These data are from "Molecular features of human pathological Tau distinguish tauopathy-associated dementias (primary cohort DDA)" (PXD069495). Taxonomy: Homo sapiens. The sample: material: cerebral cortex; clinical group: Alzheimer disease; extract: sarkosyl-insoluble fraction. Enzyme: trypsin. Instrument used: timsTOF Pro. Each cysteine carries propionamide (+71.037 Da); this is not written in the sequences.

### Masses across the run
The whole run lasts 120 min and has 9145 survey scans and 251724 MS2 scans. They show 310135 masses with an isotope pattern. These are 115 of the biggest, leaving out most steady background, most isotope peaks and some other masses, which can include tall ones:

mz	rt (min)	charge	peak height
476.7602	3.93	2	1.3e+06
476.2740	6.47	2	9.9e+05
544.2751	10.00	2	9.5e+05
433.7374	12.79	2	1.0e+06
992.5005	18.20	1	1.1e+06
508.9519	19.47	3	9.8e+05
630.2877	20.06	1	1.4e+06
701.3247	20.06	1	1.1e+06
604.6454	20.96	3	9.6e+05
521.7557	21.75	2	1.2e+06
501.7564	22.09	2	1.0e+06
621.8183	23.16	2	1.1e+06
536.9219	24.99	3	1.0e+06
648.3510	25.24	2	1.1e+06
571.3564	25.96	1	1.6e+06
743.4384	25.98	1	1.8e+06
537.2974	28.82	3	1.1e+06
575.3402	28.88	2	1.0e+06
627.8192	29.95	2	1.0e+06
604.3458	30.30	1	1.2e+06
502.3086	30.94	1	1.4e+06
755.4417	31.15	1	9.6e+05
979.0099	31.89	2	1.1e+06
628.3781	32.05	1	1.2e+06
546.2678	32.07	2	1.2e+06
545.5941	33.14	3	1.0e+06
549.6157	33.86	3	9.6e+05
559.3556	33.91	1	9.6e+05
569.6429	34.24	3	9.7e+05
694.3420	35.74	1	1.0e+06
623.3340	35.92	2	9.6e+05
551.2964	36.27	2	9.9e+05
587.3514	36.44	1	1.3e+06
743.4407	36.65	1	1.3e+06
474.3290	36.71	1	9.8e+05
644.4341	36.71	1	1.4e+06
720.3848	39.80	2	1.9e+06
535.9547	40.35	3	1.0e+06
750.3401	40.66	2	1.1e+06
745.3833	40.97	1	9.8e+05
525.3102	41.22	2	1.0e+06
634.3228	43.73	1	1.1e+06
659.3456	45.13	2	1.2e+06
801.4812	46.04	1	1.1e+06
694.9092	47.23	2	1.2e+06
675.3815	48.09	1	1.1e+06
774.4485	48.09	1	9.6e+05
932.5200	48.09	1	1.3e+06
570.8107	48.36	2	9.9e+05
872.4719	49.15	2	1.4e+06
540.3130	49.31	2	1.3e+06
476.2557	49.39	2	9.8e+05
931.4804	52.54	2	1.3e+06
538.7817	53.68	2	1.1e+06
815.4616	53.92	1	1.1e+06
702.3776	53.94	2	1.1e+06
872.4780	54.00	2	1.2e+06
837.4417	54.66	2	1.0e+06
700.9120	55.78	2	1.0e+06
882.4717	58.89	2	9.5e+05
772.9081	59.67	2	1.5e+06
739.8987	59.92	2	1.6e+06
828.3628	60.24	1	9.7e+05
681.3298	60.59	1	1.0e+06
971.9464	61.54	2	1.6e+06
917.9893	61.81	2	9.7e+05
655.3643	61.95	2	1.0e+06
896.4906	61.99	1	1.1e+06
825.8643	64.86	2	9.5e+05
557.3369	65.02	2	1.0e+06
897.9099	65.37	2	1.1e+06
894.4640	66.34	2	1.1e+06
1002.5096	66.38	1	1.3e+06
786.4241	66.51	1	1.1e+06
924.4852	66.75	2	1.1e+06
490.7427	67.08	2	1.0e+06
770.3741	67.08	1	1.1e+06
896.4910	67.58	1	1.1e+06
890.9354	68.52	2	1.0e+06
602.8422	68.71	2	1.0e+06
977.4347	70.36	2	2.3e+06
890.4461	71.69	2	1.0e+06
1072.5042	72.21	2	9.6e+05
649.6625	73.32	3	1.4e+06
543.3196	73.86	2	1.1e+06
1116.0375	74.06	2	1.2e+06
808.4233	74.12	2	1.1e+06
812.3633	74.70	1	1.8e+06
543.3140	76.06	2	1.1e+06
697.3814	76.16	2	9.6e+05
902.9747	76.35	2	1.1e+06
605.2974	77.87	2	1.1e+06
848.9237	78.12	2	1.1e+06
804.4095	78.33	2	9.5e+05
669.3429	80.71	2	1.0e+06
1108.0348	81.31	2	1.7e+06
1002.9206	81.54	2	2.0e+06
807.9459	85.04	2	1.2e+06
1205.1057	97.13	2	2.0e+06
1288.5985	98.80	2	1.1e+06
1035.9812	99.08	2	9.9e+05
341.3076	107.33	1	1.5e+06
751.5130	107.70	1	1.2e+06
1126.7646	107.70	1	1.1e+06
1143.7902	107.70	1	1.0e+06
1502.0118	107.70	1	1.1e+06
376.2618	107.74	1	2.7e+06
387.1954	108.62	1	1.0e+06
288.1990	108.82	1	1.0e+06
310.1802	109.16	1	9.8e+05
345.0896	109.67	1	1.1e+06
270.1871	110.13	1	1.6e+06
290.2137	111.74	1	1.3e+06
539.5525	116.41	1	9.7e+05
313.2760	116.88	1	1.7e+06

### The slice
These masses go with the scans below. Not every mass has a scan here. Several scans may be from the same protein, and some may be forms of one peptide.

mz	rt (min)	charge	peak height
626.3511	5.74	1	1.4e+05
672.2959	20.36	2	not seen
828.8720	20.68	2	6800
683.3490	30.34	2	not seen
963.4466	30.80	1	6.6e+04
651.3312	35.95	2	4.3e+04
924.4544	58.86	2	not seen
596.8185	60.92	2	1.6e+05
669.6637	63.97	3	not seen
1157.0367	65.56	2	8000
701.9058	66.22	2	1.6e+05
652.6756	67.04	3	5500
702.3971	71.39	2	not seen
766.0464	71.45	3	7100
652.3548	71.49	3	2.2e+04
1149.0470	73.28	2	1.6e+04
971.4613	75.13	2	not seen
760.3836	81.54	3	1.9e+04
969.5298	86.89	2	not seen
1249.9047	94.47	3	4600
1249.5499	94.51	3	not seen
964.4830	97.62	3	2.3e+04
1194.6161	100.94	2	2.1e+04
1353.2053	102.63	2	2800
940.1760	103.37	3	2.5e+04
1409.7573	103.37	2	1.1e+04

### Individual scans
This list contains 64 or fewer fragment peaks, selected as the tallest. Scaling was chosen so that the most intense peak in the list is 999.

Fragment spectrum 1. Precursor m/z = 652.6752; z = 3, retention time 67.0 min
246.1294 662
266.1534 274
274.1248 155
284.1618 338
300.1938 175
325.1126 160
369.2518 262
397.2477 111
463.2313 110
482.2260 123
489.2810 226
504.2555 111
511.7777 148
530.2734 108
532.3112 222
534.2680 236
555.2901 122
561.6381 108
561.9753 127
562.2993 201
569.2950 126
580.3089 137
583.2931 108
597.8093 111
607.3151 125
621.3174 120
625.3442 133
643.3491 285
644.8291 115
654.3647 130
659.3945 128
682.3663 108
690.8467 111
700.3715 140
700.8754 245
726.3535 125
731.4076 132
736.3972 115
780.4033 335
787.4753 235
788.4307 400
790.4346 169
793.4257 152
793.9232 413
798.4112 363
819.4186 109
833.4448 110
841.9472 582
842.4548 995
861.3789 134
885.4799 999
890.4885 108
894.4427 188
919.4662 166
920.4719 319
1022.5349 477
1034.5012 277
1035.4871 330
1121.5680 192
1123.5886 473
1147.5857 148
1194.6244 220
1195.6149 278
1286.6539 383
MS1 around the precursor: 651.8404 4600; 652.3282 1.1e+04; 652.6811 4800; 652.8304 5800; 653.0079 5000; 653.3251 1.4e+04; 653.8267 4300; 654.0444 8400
Interpreted peaks:
489.28: y4
659.39: y6
788.43: y7
885.48: y8
1022.53: y9
511.78: y9++
1123.59: y10
562.30: y10++
1286.65: y11
700.37: y12++
793.43: y14++
841.95: y15++
561.64: y15+++
274.12: b2
833.44: y15-NH3++
246.13: a2
284.16: internal-VPS
300.19: internal-SVI
397.25: internal-PSVI
463.23: internal-HPEV
561.98: y15+++ isotope
842.45: y15++ isotope
Best match: CVPSVIYTHPEVAWVGK
How sure: 99%
Source protein: Dihydrolipoyl dehydrogenase, mitochondrial (DLD, P09622)

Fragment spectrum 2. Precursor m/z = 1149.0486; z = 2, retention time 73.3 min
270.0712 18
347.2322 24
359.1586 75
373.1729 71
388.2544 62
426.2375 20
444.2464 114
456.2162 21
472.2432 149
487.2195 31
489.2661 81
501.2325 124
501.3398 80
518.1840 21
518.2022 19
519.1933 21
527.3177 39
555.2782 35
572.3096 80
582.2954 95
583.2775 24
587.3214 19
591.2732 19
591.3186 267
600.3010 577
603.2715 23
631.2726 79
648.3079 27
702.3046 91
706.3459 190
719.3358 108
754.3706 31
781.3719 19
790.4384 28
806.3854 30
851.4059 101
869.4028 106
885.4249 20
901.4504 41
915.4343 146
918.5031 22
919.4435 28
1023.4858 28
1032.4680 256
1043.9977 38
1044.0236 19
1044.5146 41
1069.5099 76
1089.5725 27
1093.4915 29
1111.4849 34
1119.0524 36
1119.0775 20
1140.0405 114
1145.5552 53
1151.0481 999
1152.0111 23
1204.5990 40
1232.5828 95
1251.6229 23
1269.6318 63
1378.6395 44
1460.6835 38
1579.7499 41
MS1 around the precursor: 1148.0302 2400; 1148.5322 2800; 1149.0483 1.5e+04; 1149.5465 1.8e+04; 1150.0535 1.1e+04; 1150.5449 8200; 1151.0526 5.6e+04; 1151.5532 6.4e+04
Interpreted peaks:
388.25: y3
501.34: y4
790.44: y7
918.50: y9
1089.57: y12
1204.60: y13
1378.64: y14
648.31: b6
719.34: b7
919.44: b9
1093.49: b10
781.37: y16-NH3++
518.18: b5-NH3
631.27: b6-NH3
702.30: b7-NH3
901.45: b9-H2O
1140.04: p-H2O++
Best match: QGEYGLASICN[Deamidated]GGGGASAMLIQK
How sure: 90%
Source protein: Acetyl-CoA acetyltransferase, mitochondrial (ACAT1, P24752)

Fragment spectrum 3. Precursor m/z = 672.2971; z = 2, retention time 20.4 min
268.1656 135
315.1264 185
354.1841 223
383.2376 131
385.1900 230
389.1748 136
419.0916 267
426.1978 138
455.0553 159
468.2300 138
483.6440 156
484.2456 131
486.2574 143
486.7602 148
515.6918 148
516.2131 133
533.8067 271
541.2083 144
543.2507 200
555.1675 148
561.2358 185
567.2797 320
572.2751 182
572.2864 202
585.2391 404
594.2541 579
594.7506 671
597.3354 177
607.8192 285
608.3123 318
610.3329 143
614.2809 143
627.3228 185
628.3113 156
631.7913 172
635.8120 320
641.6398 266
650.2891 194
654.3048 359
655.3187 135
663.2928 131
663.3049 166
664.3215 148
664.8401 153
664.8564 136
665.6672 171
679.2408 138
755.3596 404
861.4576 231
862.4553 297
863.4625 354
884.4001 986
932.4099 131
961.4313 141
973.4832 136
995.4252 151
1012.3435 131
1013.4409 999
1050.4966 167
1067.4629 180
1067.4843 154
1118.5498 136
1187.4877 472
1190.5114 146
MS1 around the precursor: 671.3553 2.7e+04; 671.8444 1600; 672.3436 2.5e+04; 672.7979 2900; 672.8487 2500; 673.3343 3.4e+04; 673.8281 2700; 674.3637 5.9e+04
Interpreted peaks:
567.28: y5
654.30: y6
755.36: y7
884.40: y8
1013.44: y9
1187.49: y10
594.25: y10++
995.43: y9-H2O
585.24: y10-H2O++
663.29: p-H2O++
594.75: y10++ isotope
Best match: GVCEETSGAYEK
How sure: 99%
Source protein: Protein AMBP (AMBP, P02760)

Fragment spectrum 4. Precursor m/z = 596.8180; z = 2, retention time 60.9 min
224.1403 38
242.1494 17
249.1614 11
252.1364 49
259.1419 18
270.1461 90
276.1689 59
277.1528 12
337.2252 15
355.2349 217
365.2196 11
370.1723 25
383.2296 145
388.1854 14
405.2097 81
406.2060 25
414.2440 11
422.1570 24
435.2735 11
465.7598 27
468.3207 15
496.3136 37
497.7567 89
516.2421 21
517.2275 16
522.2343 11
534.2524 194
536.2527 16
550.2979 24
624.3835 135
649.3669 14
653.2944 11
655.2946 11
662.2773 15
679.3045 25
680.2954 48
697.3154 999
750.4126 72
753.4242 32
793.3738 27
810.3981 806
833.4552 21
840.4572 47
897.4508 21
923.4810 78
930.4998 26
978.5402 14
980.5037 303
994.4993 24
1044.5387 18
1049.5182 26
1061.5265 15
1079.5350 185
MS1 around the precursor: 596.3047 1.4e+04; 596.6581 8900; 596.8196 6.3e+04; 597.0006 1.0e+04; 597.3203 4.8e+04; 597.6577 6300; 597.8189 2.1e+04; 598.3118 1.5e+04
Interpreted peaks:
1079.54: y9
242.15: b3
355.23: b4
1061.53: y9-H2O
224.14: b3-H2O
337.23: b4-H2O
Best match: IAGLYEEIER
How sure: 45%
Source protein: Probable phospholipid-transporting ATPase IM (ATP8B4, Q8TF62), if the peptide is right

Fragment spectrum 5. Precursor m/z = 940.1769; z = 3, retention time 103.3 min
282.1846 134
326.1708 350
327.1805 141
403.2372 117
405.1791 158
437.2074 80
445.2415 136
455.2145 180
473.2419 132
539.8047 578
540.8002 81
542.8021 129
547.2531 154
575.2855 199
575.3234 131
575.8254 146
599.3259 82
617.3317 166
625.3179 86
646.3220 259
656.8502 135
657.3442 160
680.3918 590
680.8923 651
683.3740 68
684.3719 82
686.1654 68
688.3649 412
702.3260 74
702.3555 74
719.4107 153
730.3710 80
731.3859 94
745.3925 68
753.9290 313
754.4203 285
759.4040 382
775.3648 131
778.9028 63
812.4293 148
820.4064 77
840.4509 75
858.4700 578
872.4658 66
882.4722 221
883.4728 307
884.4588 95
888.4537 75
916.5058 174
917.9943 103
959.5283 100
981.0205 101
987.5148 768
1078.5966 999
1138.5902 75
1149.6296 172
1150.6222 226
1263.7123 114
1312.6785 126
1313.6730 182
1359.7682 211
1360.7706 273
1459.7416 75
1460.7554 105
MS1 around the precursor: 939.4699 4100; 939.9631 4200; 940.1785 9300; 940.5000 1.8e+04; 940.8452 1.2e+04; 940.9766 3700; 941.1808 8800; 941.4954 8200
Interpreted peaks:
719.41: y7
882.47: y8
1078.60: y10
539.80: y10++
1149.63: y11
575.32: y11++
1359.77: y13
680.39: y13++
753.93: y14++
916.51: y17++
981.02: y18++
617.33: b6
688.36: b7
759.40: b8
858.47: b9
987.51: b10
1312.68: b13
1459.74: b14
599.33: b6-H2O
840.45: b9-H2O
326.17: internal-VEP
405.18: internal-AFAD
455.21: internal-EPID
473.24: internal-PIDF
683.37: internal-PIDFPI
575.83: y11++ isotope
680.89: y13++ isotope
1313.67: b13 isotope
1360.77: y13 isotope
1460.76: b14 isotope
Best match: IVAFADAAVEPIDFPIAPVYAASMVLK
How sure: 90%
Source protein: Acetyl-CoA acetyltransferase, mitochondrial (ACAT1, P24752)

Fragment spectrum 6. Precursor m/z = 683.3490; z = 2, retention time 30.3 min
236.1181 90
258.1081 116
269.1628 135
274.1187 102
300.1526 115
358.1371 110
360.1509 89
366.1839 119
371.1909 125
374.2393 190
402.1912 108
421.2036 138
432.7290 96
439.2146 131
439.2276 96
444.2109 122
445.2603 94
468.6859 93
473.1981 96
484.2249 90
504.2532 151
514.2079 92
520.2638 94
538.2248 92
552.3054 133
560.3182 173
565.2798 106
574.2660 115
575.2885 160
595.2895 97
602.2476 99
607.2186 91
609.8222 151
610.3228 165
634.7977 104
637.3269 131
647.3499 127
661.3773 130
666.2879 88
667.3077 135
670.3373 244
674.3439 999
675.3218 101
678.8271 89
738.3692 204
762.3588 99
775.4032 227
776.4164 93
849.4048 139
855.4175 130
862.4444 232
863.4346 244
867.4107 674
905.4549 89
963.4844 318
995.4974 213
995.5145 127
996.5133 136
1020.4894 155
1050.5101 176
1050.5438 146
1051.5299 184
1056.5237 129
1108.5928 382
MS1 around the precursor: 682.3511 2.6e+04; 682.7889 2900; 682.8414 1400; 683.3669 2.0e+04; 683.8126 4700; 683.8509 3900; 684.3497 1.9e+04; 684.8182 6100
Interpreted peaks:
439.21: y3
552.31: y4
738.37: y6
867.41: y7
995.50: y8
1108.59: y9
258.11: b2
371.19: b3
1056.52: b9
421.20: y3-H2O
849.40: y7-H2O
609.82: y10-H2O++
610.32: b5-H2O
674.34: p-H2O++
444.21: internal-KEEG
Best match: EQLKEEGIEYK
How sure: 99%
Source protein: Dihydrolipoyl dehydrogenase, mitochondrial (DLD, P09622)

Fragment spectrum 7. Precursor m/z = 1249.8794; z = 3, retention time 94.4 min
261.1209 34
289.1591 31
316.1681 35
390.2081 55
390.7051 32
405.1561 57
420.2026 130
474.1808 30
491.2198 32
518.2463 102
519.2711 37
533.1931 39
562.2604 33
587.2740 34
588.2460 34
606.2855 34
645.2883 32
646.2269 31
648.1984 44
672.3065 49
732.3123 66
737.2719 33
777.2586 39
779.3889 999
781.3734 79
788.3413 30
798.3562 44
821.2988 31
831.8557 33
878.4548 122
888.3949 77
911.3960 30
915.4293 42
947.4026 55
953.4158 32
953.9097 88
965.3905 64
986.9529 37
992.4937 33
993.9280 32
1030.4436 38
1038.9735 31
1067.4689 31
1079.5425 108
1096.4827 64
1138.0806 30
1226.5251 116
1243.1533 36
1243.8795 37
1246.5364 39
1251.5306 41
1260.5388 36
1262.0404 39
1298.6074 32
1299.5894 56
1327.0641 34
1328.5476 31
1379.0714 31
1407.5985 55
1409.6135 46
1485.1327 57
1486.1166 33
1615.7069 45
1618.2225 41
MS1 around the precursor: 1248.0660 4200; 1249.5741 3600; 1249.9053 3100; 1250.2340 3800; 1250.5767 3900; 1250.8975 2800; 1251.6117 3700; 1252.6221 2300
Interpreted peaks:
289.16: y2
420.20: y3
519.27: y4
779.39: y6
878.45: y7
992.49: y8
1079.54: y9
986.95: y18++
1226.53: y22++
1407.60: y25++
1615.71: y29++
316.17: b3
518.25: b5
888.39: b16++
953.91: b17++
1038.97: b19++
1067.47: b20++
1485.13: b28++
1409.61: y12-NH3
1246.54: y23-NH3++
587.27: b6-H2O
1030.44: b19-NH3++
1260.54: b24-H2O++
1243.88: p-H2O+++
Best match: AIMMASQ[Deamidated]SLMCGHQDVMVAGGMESMSNVPYVMNR
How sure: 65%
Lower-ranked matches: AIMMASQSLMCGHQ[Deamidated]DVMVAGGMESMSNVPYVMNR, probability 15%
Localization is not certain.
Source protein: Acetyl-CoA acetyltransferase, mitochondrial (ACAT1, P24752), if the peptide is right

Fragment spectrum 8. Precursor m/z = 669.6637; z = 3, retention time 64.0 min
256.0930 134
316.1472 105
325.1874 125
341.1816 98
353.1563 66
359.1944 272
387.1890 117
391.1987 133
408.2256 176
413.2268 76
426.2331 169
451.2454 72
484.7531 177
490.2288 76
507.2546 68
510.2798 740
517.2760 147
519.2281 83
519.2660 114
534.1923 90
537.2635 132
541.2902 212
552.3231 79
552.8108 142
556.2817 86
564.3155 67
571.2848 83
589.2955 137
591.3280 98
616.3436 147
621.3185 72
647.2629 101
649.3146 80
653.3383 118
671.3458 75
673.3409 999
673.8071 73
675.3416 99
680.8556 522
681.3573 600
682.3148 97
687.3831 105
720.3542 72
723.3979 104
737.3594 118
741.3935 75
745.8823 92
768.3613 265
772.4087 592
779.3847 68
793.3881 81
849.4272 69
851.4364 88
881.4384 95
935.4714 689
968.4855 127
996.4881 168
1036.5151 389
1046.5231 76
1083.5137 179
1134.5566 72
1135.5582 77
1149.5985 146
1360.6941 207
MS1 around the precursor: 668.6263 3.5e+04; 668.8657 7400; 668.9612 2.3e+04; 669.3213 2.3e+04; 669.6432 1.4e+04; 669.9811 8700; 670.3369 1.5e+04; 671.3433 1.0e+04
Interpreted peaks:
413.23: y3
510.28: y4
673.34: y5
772.41: y6
935.47: y7
1036.52: y8
1149.60: y9
1360.69: y11
680.86: y11++
968.49: y16++
387.19: b4
647.26: b6
256.09: b3-H2O
359.19: a4
316.15: internal-SDI
325.19: internal-PNL
426.23: internal-PNLT
589.30: internal-PNLTY
681.36: y11++ isotope
Best match: ASDIMEPNLTYVYPHTR
How sure: 99%
Source protein: H(+)/Cl(-) exchange transporter 6 (CLCN6, P51797)

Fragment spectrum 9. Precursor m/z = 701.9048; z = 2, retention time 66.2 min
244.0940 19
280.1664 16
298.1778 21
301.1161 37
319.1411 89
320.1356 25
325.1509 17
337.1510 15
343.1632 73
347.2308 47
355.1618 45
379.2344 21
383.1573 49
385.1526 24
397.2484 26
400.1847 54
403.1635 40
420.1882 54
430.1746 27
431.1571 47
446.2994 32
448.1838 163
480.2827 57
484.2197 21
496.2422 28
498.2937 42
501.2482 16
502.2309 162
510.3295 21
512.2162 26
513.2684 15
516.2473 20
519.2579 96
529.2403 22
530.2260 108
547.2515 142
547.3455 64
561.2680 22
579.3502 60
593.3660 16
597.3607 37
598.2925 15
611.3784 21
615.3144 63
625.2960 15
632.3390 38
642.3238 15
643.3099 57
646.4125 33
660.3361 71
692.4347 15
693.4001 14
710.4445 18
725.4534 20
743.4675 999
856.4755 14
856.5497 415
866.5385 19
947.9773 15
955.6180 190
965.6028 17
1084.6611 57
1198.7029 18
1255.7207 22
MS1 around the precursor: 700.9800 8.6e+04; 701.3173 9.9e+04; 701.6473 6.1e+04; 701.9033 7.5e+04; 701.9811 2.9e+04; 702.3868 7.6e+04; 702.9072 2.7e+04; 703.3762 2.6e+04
Interpreted peaks:
347.23: y3
446.30: y4
547.35: y5
646.41: y6
743.47: y7
856.55: y8
955.62: y9
1084.66: y10
1198.70: y11
1255.72: y12
319.14: b3
448.18: b4
547.25: b5
660.34: b6
725.45: y7-H2O
430.17: b4-H2O
431.16: b4-NH3
529.24: b5-H2O
530.23: b5-NH3
642.32: b6-H2O
643.31: b6-NH3
420.19: a4
519.26: a5
632.34: a6
244.09: internal-NE
280.17: internal-PVT-H2O
298.18: internal-PVT
301.12: internal-GNE
325.15: internal-NEV-H2O
343.16: internal-NEV
400.18: internal-GNEV
498.29: internal-PVTVT
597.36: internal-PVTVTV
Best match: FGNEVIPVTVTVK
How sure: 99%
Source protein: Acetyl-CoA acetyltransferase, mitochondrial (ACAT1, P24752)

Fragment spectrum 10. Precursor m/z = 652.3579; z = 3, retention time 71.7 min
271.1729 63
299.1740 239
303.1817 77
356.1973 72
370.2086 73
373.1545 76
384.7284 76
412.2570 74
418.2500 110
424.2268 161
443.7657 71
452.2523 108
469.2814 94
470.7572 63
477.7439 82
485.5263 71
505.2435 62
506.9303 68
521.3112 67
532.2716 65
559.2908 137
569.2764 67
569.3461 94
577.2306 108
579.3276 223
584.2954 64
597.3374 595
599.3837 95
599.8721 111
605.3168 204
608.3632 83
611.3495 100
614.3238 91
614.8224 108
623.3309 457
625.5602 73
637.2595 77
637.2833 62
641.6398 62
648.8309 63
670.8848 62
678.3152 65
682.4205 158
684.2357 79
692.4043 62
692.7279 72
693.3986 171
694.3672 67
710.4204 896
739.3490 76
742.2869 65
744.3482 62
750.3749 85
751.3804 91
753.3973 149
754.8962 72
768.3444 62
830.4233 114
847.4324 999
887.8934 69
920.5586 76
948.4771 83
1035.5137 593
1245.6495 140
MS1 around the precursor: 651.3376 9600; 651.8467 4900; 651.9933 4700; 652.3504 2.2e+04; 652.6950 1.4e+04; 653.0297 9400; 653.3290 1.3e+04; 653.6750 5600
Interpreted peaks:
750.37: y6
847.43: y7
424.23: y7++
948.48: y8
1035.51: y9
1245.65: y11
623.33: y11++
299.17: b3
412.26: b4
469.28: b5
597.34: b7
710.42: b8
920.56: b10
830.42: y7-NH3
614.32: y11-H2O++
614.82: y11-NH3++
452.25: b5-NH3
579.33: b7-H2O
692.40: b8-H2O
693.40: b8-NH3
271.17: a3
569.35: a7
373.15: internal-TPC
Best match: QAVLGAGLPISTPCTTINK
How sure: 99%
Source protein: Acetyl-CoA acetyltransferase, mitochondrial (ACAT1, P24752)

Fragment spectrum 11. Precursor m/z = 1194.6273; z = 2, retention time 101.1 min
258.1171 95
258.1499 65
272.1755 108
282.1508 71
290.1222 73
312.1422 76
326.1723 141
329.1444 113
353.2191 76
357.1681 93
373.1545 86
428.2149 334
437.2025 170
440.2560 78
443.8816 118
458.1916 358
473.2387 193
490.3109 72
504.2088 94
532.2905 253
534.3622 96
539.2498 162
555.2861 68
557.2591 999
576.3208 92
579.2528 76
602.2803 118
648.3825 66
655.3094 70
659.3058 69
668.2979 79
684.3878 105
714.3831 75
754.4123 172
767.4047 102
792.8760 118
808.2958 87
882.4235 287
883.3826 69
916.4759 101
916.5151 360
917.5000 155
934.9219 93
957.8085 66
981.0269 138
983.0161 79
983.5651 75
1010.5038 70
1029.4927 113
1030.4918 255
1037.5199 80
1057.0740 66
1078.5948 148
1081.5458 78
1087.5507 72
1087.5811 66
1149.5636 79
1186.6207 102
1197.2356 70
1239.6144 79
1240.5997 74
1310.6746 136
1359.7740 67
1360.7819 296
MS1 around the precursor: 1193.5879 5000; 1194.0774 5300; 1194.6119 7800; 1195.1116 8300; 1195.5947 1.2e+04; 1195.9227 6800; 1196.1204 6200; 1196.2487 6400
Compared with scan 5, this peptide measures about 430.27 Da lighter. The peaks in common include scan 5's y10, y13, y17++ and y18++. Shifted by that mass: scan 5's b8 to 329.14 (b4 here), b10 to 557.26 (b6 here), b13 to 882.42 (b9 here), b14 to 1029.49 (b10 here).
Interpreted peaks:
490.31: y4
648.38: y6
1078.59: y10
1359.77: y13
916.52: y17++
981.03: y18++
329.14: b4
428.21: b5
557.26: b6
767.40: b8
882.42: b9
1029.49: b10
1239.61: b12
1310.67: b13
1057.07: y20-H2O++
539.25: b6-H2O
326.17: internal-VEP
473.24: internal-PIDF
Best match: ADAAVEPIDFPIAPVYAASMVLK
How sure: 90%
Source protein: Acetyl-CoA acetyltransferase, mitochondrial (ACAT1, P24752)

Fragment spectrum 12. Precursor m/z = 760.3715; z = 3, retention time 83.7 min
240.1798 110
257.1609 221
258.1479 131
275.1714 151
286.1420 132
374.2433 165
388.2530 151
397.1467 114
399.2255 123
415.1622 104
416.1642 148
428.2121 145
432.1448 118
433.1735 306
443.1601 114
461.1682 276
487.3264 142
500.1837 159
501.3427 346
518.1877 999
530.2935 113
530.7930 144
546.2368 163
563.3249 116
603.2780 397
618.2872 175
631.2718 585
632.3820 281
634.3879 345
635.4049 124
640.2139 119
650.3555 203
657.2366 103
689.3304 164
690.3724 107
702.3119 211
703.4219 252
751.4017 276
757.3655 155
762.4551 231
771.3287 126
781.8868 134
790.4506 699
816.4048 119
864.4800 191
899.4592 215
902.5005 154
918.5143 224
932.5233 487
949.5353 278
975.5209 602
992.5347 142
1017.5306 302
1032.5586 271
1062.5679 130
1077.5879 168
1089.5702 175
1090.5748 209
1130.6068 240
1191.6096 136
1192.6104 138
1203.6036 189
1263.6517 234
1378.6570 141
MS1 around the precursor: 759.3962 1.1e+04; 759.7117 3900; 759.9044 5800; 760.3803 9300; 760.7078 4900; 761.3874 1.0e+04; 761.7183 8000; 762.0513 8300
Against scan 2, the neutral mass is about 17.99 Da lighter. Recurring here: that scan's y3, y4, y7, y9 and y12.
Interpreted peaks:
275.17: y2
388.25: y3
501.34: y4
632.38: y5
703.42: y6
790.45: y7
918.51: y9
975.52: y10
1032.56: y11
1089.57: y12
1203.60: y13
689.33: y14++
461.17: b4
518.19: b5
631.27: b6
702.31: b7
257.16: y2-H2O
258.15: y2-NH3
816.40: y17-NH3++
443.16: b4-H2O
500.18: b5-H2O
771.33: b8-H2O
433.17: a4
603.28: a6
1090.57: y12 isotope
Best match: [Gln->pyro-Glu]-QGEYGLASICNGGGGASAMLIQK
How sure: 99%
Source protein: Acetyl-CoA acetyltransferase, mitochondrial (ACAT1, P24752)

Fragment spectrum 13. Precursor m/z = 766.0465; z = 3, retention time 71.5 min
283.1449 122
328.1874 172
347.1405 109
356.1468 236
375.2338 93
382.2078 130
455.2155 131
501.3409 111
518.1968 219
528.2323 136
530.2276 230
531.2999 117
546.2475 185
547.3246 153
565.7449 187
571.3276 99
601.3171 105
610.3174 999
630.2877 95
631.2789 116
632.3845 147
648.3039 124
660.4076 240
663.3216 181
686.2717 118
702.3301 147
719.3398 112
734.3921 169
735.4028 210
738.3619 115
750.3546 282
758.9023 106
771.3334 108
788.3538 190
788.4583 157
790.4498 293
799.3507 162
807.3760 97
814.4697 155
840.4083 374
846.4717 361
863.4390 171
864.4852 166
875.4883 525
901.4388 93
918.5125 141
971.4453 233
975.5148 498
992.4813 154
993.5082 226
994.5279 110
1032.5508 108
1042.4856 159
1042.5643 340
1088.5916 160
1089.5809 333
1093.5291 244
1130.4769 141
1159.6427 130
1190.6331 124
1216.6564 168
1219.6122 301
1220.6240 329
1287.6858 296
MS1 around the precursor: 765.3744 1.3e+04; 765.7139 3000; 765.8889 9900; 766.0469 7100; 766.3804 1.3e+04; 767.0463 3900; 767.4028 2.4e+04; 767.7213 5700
Against scan 2, the neutral mass is about 0.96 Da lighter. Shared peaks include scan 2's b6, b7, y4, y7, y9 and y12.
Interpreted peaks:
501.34: y4
632.38: y5
790.45: y7
918.51: y9
1032.55: y11
1089.58: y12
648.30: b6
719.34: b7
518.20: b5-NH3
630.29: b6-H2O
631.28: b6-NH3
788.35: b8-H2O
901.44: b9-H2O
Best match: QGEYGLASICNGGGGASAMLIQK
How sure: 90%
Source protein: Acetyl-CoA acetyltransferase, mitochondrial (ACAT1, P24752)

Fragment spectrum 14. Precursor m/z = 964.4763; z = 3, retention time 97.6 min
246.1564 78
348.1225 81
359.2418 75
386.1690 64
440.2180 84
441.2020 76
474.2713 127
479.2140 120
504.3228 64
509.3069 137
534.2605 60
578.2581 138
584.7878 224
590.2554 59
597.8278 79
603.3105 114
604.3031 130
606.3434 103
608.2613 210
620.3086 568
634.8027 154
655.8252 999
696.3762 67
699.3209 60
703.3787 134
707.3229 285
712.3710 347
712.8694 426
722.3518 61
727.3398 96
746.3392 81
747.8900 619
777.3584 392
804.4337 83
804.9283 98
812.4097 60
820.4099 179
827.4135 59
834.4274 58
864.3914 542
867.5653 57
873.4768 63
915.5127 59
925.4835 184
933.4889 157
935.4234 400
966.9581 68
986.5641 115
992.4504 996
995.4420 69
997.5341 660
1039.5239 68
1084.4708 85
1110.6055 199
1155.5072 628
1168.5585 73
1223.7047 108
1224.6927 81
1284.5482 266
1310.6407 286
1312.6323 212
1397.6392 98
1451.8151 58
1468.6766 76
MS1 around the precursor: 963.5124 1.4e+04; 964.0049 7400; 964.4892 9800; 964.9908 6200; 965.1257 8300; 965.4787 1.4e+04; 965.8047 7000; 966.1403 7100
Interpreted peaks:
246.16: y2
359.24: y3
474.27: y4
603.31: y5
777.36: y6
864.39: y7
935.42: y8
992.45: y9
1155.51: y10
578.26: y10++
1284.55: y11
1397.64: y12
699.32: y12++
1468.68: y13
509.31: b6
925.48: b10
1039.52: b11
1168.56: b12
1310.64: b14
386.17: internal-NEAA
Best match: ILGPGAGEMVNEAALALEYGASCEDIAR
How sure: 99%
Source protein: Dihydrolipoyl dehydrogenase, mitochondrial (DLD, P09622)

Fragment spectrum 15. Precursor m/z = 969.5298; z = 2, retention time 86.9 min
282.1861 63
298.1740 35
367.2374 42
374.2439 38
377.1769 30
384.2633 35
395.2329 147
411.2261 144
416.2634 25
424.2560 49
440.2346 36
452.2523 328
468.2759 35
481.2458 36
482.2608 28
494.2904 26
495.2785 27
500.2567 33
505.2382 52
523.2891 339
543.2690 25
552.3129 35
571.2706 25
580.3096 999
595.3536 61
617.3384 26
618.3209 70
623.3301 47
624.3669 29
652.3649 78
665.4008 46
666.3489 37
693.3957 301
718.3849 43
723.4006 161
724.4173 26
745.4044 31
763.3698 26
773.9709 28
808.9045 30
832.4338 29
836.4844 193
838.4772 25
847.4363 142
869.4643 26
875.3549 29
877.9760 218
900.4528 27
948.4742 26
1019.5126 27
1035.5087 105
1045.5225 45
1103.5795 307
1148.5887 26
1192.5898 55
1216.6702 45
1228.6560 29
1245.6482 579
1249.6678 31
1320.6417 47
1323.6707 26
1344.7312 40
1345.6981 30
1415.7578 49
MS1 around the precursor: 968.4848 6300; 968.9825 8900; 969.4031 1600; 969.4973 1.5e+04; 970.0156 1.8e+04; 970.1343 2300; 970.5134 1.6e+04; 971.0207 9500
Relative to scan 10, this peptide measures about 17.01 Da lighter. The peaks in common include scan 10's y7, y8, y9, y11 and y11++.
Interpreted peaks:
374.24: y3
847.44: y7
948.47: y8
1035.51: y9
1148.59: y10
1245.65: y11
623.33: y11++
1415.76: y13
395.23: b4
452.25: b5
523.29: b6
580.31: b7
693.40: b8
1345.70: b14-NH3
367.24: a4
424.26: a5
552.31: a7
665.40: a8
298.17: internal-PIS
Best match: [Gln->pyro-Glu]-QAVLGAGLPISTPCTTINK
How sure: 99%
Source protein: Acetyl-CoA acetyltransferase, mitochondrial (ACAT1, P24752)
Probable co-eluting peptide: IAPLAEGALPYNLAELQR, 2+, precursor 970.04. Ions: y3 416.26, b7 652.36, b8 723.40, b9 836.48, y9 1103.58, y10 1216.67, y12 1344.73

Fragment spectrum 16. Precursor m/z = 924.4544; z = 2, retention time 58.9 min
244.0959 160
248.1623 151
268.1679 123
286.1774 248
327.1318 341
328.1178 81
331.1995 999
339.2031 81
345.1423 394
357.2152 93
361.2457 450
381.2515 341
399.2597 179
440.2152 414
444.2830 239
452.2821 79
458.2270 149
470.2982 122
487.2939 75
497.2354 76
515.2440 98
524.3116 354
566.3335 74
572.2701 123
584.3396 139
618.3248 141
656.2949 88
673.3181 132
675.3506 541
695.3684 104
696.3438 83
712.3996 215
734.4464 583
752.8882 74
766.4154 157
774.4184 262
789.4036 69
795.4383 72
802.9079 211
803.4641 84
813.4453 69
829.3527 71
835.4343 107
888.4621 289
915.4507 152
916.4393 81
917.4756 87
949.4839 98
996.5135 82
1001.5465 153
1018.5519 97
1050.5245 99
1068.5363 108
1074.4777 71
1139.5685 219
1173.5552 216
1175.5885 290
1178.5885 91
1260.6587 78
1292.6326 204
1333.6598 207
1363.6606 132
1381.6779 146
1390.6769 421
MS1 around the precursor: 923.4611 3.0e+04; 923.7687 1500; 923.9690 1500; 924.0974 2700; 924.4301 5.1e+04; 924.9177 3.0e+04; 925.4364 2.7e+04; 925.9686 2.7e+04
Interpreted peaks:
331.20: y3
444.28: y4
618.32: y5
675.35: y6
774.42: y7
888.46: y8
1001.55: y9
1175.59: y10
1333.66: y12
1390.68: y13
802.91: y15++
244.10: b2
345.14: b3
458.23: b4
515.24: b5
572.27: b6
673.32: b7
1074.48: b10
1173.56: b11
327.13: b3-H2O
328.12: b3-NH3
440.22: b4-H2O
497.24: b5-H2O
656.29: b7-NH3
829.35: b8-H2O
915.45: p-H2O++
Best match: NETLGGTCLNVGCIPSK
How sure: 99%
Source protein: Dihydrolipoyl dehydrogenase, mitochondrial (DLD, P09622)

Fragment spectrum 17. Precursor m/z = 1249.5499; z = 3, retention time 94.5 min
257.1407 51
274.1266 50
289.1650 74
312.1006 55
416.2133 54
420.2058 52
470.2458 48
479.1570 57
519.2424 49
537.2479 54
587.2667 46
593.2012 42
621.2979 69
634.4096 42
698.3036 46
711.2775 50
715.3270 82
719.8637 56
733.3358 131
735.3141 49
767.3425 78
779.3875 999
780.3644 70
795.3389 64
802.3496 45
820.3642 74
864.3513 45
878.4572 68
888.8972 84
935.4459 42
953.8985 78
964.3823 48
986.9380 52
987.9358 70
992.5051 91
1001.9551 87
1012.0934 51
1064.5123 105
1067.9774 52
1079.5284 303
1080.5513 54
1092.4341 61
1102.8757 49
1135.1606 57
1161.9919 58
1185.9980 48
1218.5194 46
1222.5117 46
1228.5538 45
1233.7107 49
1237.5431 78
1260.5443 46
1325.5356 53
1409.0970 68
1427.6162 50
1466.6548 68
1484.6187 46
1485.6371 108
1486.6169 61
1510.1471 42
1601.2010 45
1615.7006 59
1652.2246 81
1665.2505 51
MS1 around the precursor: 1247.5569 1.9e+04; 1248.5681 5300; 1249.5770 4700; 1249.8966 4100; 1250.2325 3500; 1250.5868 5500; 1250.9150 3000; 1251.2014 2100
Interpreted peaks:
289.17: y2
420.21: y3
779.39: y6
878.46: y7
992.51: y8
1079.53: y9
986.94: y18++
733.34: b7
820.36: b8
1064.51: b10
1484.62: b28++
587.27: b6-H2O
715.33: b7-H2O
802.35: b8-H2O
1260.54: b24-NH3++
1325.54: b25-H2O++
416.21: internal-SQSL
Best match: AIMMASQSLMCGHQDVMVAGGMESMSNVPYVMNR
How sure: 90%
Source protein: Acetyl-CoA acetyltransferase, mitochondrial (ACAT1, P24752)

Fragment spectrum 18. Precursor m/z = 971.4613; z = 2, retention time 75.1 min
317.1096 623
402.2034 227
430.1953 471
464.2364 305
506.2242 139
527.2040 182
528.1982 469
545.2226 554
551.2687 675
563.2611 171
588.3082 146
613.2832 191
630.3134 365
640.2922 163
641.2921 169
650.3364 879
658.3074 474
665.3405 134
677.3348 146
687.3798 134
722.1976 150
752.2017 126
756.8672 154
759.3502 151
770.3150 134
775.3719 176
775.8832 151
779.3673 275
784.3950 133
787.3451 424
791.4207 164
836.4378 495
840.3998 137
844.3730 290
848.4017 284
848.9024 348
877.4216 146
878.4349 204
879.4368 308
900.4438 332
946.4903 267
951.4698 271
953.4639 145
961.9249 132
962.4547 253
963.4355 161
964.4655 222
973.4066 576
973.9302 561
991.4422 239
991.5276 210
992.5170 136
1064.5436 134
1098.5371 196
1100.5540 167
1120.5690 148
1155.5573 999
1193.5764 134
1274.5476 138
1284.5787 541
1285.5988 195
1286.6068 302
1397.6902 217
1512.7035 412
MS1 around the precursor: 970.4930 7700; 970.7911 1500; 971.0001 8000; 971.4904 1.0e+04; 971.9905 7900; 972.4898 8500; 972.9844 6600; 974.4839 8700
Interpreted peaks:
464.24: y4
551.27: y5
650.34: y6
836.44: y8
951.47: y9
1098.54: y10
1155.56: y11
1397.69: y13
1512.70: y14
756.87: y14++
317.11: b3
430.20: b4
545.22: b5
658.31: b6
787.35: b7
844.37: b8
991.44: b9
528.20: b5-NH3
640.29: b6-H2O
770.32: b7-NH3
1274.55: b12-H2O
402.20: a4
630.31: a6
759.35: a7
962.45: p-H2O++
Best match: SNDIDLEGFDSVVSSTEK
How sure: 99%
Source protein: SH3 domain-containing kinase-binding protein 1 (SH3KBP1, Q96B97)

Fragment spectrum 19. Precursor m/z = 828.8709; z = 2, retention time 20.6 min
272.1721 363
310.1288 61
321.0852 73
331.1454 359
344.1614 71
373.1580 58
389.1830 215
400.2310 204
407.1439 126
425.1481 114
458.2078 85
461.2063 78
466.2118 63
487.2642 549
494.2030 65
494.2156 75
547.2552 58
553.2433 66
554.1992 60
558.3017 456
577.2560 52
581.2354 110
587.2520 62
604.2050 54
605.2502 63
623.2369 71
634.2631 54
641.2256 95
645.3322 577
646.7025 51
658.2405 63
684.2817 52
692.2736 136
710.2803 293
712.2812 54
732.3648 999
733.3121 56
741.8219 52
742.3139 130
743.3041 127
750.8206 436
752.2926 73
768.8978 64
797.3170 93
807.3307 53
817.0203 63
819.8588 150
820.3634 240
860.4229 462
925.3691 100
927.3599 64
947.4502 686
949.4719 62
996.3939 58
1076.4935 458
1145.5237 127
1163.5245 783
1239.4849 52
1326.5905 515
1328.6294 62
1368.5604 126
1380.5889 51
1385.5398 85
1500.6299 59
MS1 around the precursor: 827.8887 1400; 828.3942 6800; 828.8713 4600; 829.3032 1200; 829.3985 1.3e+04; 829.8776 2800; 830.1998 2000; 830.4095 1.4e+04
Interpreted peaks:
272.17: y2
400.23: y3
487.26: y4
558.30: y5
645.33: y6
732.36: y7
860.42: y8
947.45: y9
1076.49: y10
1163.52: y11
1326.59: y12
1500.63: y13
750.82: y13++
331.15: b3
494.20: b4
581.24: b5
710.28: b6
797.32: b7
925.37: b8
1385.54: b13
1145.52: y11-H2O
741.82: y13-H2O++
742.31: y13-NH3++
692.27: b6-H2O
1239.48: b12-H2O
1368.56: b13-NH3
466.21: a4
553.24: a5
819.86: p-H2O++
820.36: p-NH3++
425.15: internal-CYS
Best match: GVCYSESQSSASQPR
How sure: 99%
Source protein: H(+)/Cl(-) exchange transporter 6 (CLCN6, P51797)

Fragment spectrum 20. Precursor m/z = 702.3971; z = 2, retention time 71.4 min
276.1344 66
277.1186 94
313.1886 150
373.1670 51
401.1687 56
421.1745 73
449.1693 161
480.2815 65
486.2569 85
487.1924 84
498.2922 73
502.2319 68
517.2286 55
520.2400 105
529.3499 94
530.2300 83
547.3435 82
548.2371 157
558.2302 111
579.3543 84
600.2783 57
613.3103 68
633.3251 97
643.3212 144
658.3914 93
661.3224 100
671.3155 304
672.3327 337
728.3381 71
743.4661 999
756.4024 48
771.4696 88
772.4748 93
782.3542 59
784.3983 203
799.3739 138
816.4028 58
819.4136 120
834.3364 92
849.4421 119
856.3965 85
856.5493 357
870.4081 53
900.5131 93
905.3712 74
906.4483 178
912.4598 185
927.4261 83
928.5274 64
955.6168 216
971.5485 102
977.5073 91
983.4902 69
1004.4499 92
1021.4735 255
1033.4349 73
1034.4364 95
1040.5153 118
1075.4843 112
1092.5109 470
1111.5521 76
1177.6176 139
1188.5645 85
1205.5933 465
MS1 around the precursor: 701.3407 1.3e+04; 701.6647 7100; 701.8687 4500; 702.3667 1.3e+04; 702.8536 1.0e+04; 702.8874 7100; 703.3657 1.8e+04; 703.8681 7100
Against scan 9, this peptide measures about 0.98 Da heavier. Recurring here: scan 9's y5, y7, y8 and y9. Shifted by that mass: scan 9's b4 to 449.17, b5 to 548.24, b6 to 661.32.
Interpreted peaks:
547.34: y5
743.47: y7
856.55: y8
955.62: y9
449.17: b4
548.24: b5
661.32: b6
530.23: b5-H2O
1040.52: b10-NH3
421.17: a4
520.24: a5
633.33: a6
401.17: internal-GN[Deamidated]EV
498.29: internal-PVTVT
Best match: FGN[Deamidated]EVIPVTVTVK
How sure: 70%
Source protein: Acetyl-CoA acetyltransferase, mitochondrial (ACAT1, P24752), if the peptide is right

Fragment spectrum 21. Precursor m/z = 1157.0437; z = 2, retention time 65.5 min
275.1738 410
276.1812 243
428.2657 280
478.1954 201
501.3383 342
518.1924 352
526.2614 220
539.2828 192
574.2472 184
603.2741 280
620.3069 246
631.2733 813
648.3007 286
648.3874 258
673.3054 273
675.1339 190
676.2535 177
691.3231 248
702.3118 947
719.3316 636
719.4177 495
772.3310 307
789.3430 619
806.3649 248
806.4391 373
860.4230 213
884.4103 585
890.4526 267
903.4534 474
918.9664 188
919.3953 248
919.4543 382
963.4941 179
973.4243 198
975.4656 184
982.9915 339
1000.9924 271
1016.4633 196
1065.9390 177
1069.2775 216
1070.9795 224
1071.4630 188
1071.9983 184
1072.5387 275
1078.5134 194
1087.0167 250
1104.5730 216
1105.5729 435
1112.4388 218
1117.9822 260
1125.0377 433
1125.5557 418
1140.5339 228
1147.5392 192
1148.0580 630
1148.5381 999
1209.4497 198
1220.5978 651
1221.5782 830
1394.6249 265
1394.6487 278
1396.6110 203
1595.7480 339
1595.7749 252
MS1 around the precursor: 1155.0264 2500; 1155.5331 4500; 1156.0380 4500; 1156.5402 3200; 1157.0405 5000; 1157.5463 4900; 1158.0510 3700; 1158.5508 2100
Relative to scan 2, the neutral mass is about 15.99 Da heavier. Recurring here: scan 2's b6, b7, b9 and y4. Shifted by that mass: scan 2's y7 to 806.44, y12 to 1105.57, y13 to 1220.60, y14 to 1394.65.
Interpreted peaks:
275.17: y2
501.34: y4
648.39: y5
719.42: y6
806.44: y7
1105.57: y12
1220.60: y13
1394.65: y14
478.20: b4
648.30: b6
719.33: b7
806.36: b8
919.45: b9
518.19: b5-NH3
631.27: b6-NH3
702.31: b7-NH3
789.34: b8-NH3
620.31: a6
1148.06: p-H2O++
1148.54: p-NH3++
Best match: QGEYGLASICN[Deamidated]GGGGASAM[Oxidation]LIQK
How sure: 99%
Source protein: Acetyl-CoA acetyltransferase, mitochondrial (ACAT1, P24752)

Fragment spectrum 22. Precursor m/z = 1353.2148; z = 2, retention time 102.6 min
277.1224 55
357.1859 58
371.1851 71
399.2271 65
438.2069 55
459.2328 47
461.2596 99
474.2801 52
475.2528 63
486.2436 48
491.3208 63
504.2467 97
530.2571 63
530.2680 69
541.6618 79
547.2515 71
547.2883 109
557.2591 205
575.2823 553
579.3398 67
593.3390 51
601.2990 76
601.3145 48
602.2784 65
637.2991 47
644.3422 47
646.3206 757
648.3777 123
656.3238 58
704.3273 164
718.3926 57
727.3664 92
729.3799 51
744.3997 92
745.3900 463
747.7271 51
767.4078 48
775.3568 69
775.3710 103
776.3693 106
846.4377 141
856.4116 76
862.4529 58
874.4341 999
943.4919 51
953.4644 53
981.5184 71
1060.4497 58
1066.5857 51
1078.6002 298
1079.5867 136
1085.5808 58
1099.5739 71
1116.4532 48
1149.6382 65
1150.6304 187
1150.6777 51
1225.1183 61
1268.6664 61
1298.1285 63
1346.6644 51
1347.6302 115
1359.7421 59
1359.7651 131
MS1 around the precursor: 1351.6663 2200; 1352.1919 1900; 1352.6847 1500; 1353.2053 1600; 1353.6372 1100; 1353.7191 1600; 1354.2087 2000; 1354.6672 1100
Against scan 5, this peptide measures about 113.09 Da lighter. Shared peaks include that scan's y10, y11 and y13. Shifted by that mass: scan 5's b6 to 504.25 (b5 here), b7 to 575.28 (b6 here), b8 to 646.32 (b7 here), b9 to 745.39 (b8 here), b10 to 874.43 (b9 here).
Interpreted peaks:
648.38: y6
1078.60: y10
1149.64: y11
1359.77: y13
504.25: b5
575.28: b6
646.32: b7
745.39: b8
874.43: b9
1346.66: b13
547.29: a6
846.44: a9
Best match: VAFADAAVEPIDFPIAPVYAASMVLK
How sure: 90%
Source protein: Acetyl-CoA acetyltransferase, mitochondrial (ACAT1, P24752)

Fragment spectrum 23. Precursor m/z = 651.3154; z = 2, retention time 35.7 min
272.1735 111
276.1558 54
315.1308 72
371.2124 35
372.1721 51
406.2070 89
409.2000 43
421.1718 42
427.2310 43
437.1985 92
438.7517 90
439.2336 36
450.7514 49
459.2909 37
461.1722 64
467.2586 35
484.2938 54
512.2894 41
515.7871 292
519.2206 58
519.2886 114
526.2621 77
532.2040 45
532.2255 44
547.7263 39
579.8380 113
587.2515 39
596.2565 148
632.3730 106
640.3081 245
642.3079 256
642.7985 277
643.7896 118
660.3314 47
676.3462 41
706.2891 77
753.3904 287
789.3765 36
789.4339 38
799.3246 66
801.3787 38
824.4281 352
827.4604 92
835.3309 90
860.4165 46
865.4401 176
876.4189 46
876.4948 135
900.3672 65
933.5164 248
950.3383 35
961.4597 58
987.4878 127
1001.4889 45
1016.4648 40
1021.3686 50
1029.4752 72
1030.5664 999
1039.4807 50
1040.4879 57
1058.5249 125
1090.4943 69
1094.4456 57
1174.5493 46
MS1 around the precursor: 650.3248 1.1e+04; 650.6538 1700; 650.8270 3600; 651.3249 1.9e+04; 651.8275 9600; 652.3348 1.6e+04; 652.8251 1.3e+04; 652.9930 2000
Interpreted peaks:
439.23: y3
526.26: y4
640.31: y5
753.39: y6
824.43: y7
987.49: y8
1058.52: y9
315.13: b3
461.17: b4-NH3
532.20: b5-NH3
642.31: p-H2O++
642.80: p-NH3++
421.17: internal-DAYA
Best match: QDAYAINSYTR
How sure: 99%
Source protein: Acetyl-CoA acetyltransferase, mitochondrial (ACAT1, P24752)

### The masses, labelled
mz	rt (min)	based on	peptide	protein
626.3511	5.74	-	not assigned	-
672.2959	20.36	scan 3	GVCEETSGAYEK	AMBP
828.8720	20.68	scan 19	GVCYSESQSSASQPR	CLCN6
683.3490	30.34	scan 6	EQLKEEGIEYK	DLD
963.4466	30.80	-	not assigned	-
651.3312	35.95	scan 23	QDAYAINSYTR	ACAT1
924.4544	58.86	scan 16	NETLGGTCLNVGCIPSK	DLD
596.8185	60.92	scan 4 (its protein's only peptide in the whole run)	IAGLYEEIER (only a guess)	ATP8B4, if the peptide is right (rests on one peptide)
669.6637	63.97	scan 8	ASDIMEPNLTYVYPHTR	CLCN6
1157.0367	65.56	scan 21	QGEYGLASICN[Deamidated]GGGGASAM[Oxidation]LIQK	ACAT1
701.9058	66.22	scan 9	FGNEVIPVTVTVK	ACAT1
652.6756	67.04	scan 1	CVPSVIYTHPEVAWVGK	DLD
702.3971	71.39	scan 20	FGN[Deamidated]EVIPVTVTVK (uncertain)	ACAT1, if the peptide is right
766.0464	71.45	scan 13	QGEYGLASICNGGGGASAMLIQK	ACAT1
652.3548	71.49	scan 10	QAVLGAGLPISTPCTTINK	ACAT1
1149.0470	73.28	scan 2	QGEYGLASICN[Deamidated]GGGGASAMLIQK	ACAT1
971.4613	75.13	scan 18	SNDIDLEGFDSVVSSTEK	SH3KBP1
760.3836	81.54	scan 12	[Gln->pyro-Glu]-QGEYGLASICNGGGGASAMLIQK	ACAT1
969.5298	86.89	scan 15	[Gln->pyro-Glu]-QAVLGAGLPISTPCTTINK	ACAT1
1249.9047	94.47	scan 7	AIMMASQ[Deamidated]SLMCGHQDVMVAGGMESMSNVPYVMNR (uncertain)	ACAT1, if the peptide is right
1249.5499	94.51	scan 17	AIMMASQSLMCGHQDVMVAGGMESMSNVPYVMNR	ACAT1
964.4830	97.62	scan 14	ILGPGAGEMVNEAALALEYGASCEDIAR	DLD
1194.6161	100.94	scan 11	ADAAVEPIDFPIAPVYAASMVLK	ACAT1
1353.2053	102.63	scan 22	VAFADAAVEPIDFPIAPVYAASMVLK	ACAT1
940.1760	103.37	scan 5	IVAFADAAVEPIDFPIAPVYAASMVLK	ACAT1
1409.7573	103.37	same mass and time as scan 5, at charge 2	IVAFADAAVEPIDFPIAPVYAASMVLK	ACAT1

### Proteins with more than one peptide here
- Scans 1, 6, 14 and 16: 4 peptides of Dihydrolipoyl dehydrogenase, mitochondrial (DLD, P09622). These scans cover residues 73-89, 388-404, 407-417 and 455-482 of its 509 residues.
- Scans 2, 5, 9, 10, 11, 12, 13, 15, 17, 21, 22 and 23: 8 peptides of Acetyl-CoA acetyltransferase, mitochondrial (ACAT1, P24752). These scans cover residues 106-124, 132-165, 211-221, 231-243, 312-338 and 404-426 of its 427 residues. Scans 7 and 20 may belong here too.
- Scans 8 and 19: 2 peptides of H(+)/Cl(-) exchange transporter 6 (CLCN6, P51797). These scans cover residues 601-617 and 757-771 of its 869 residues.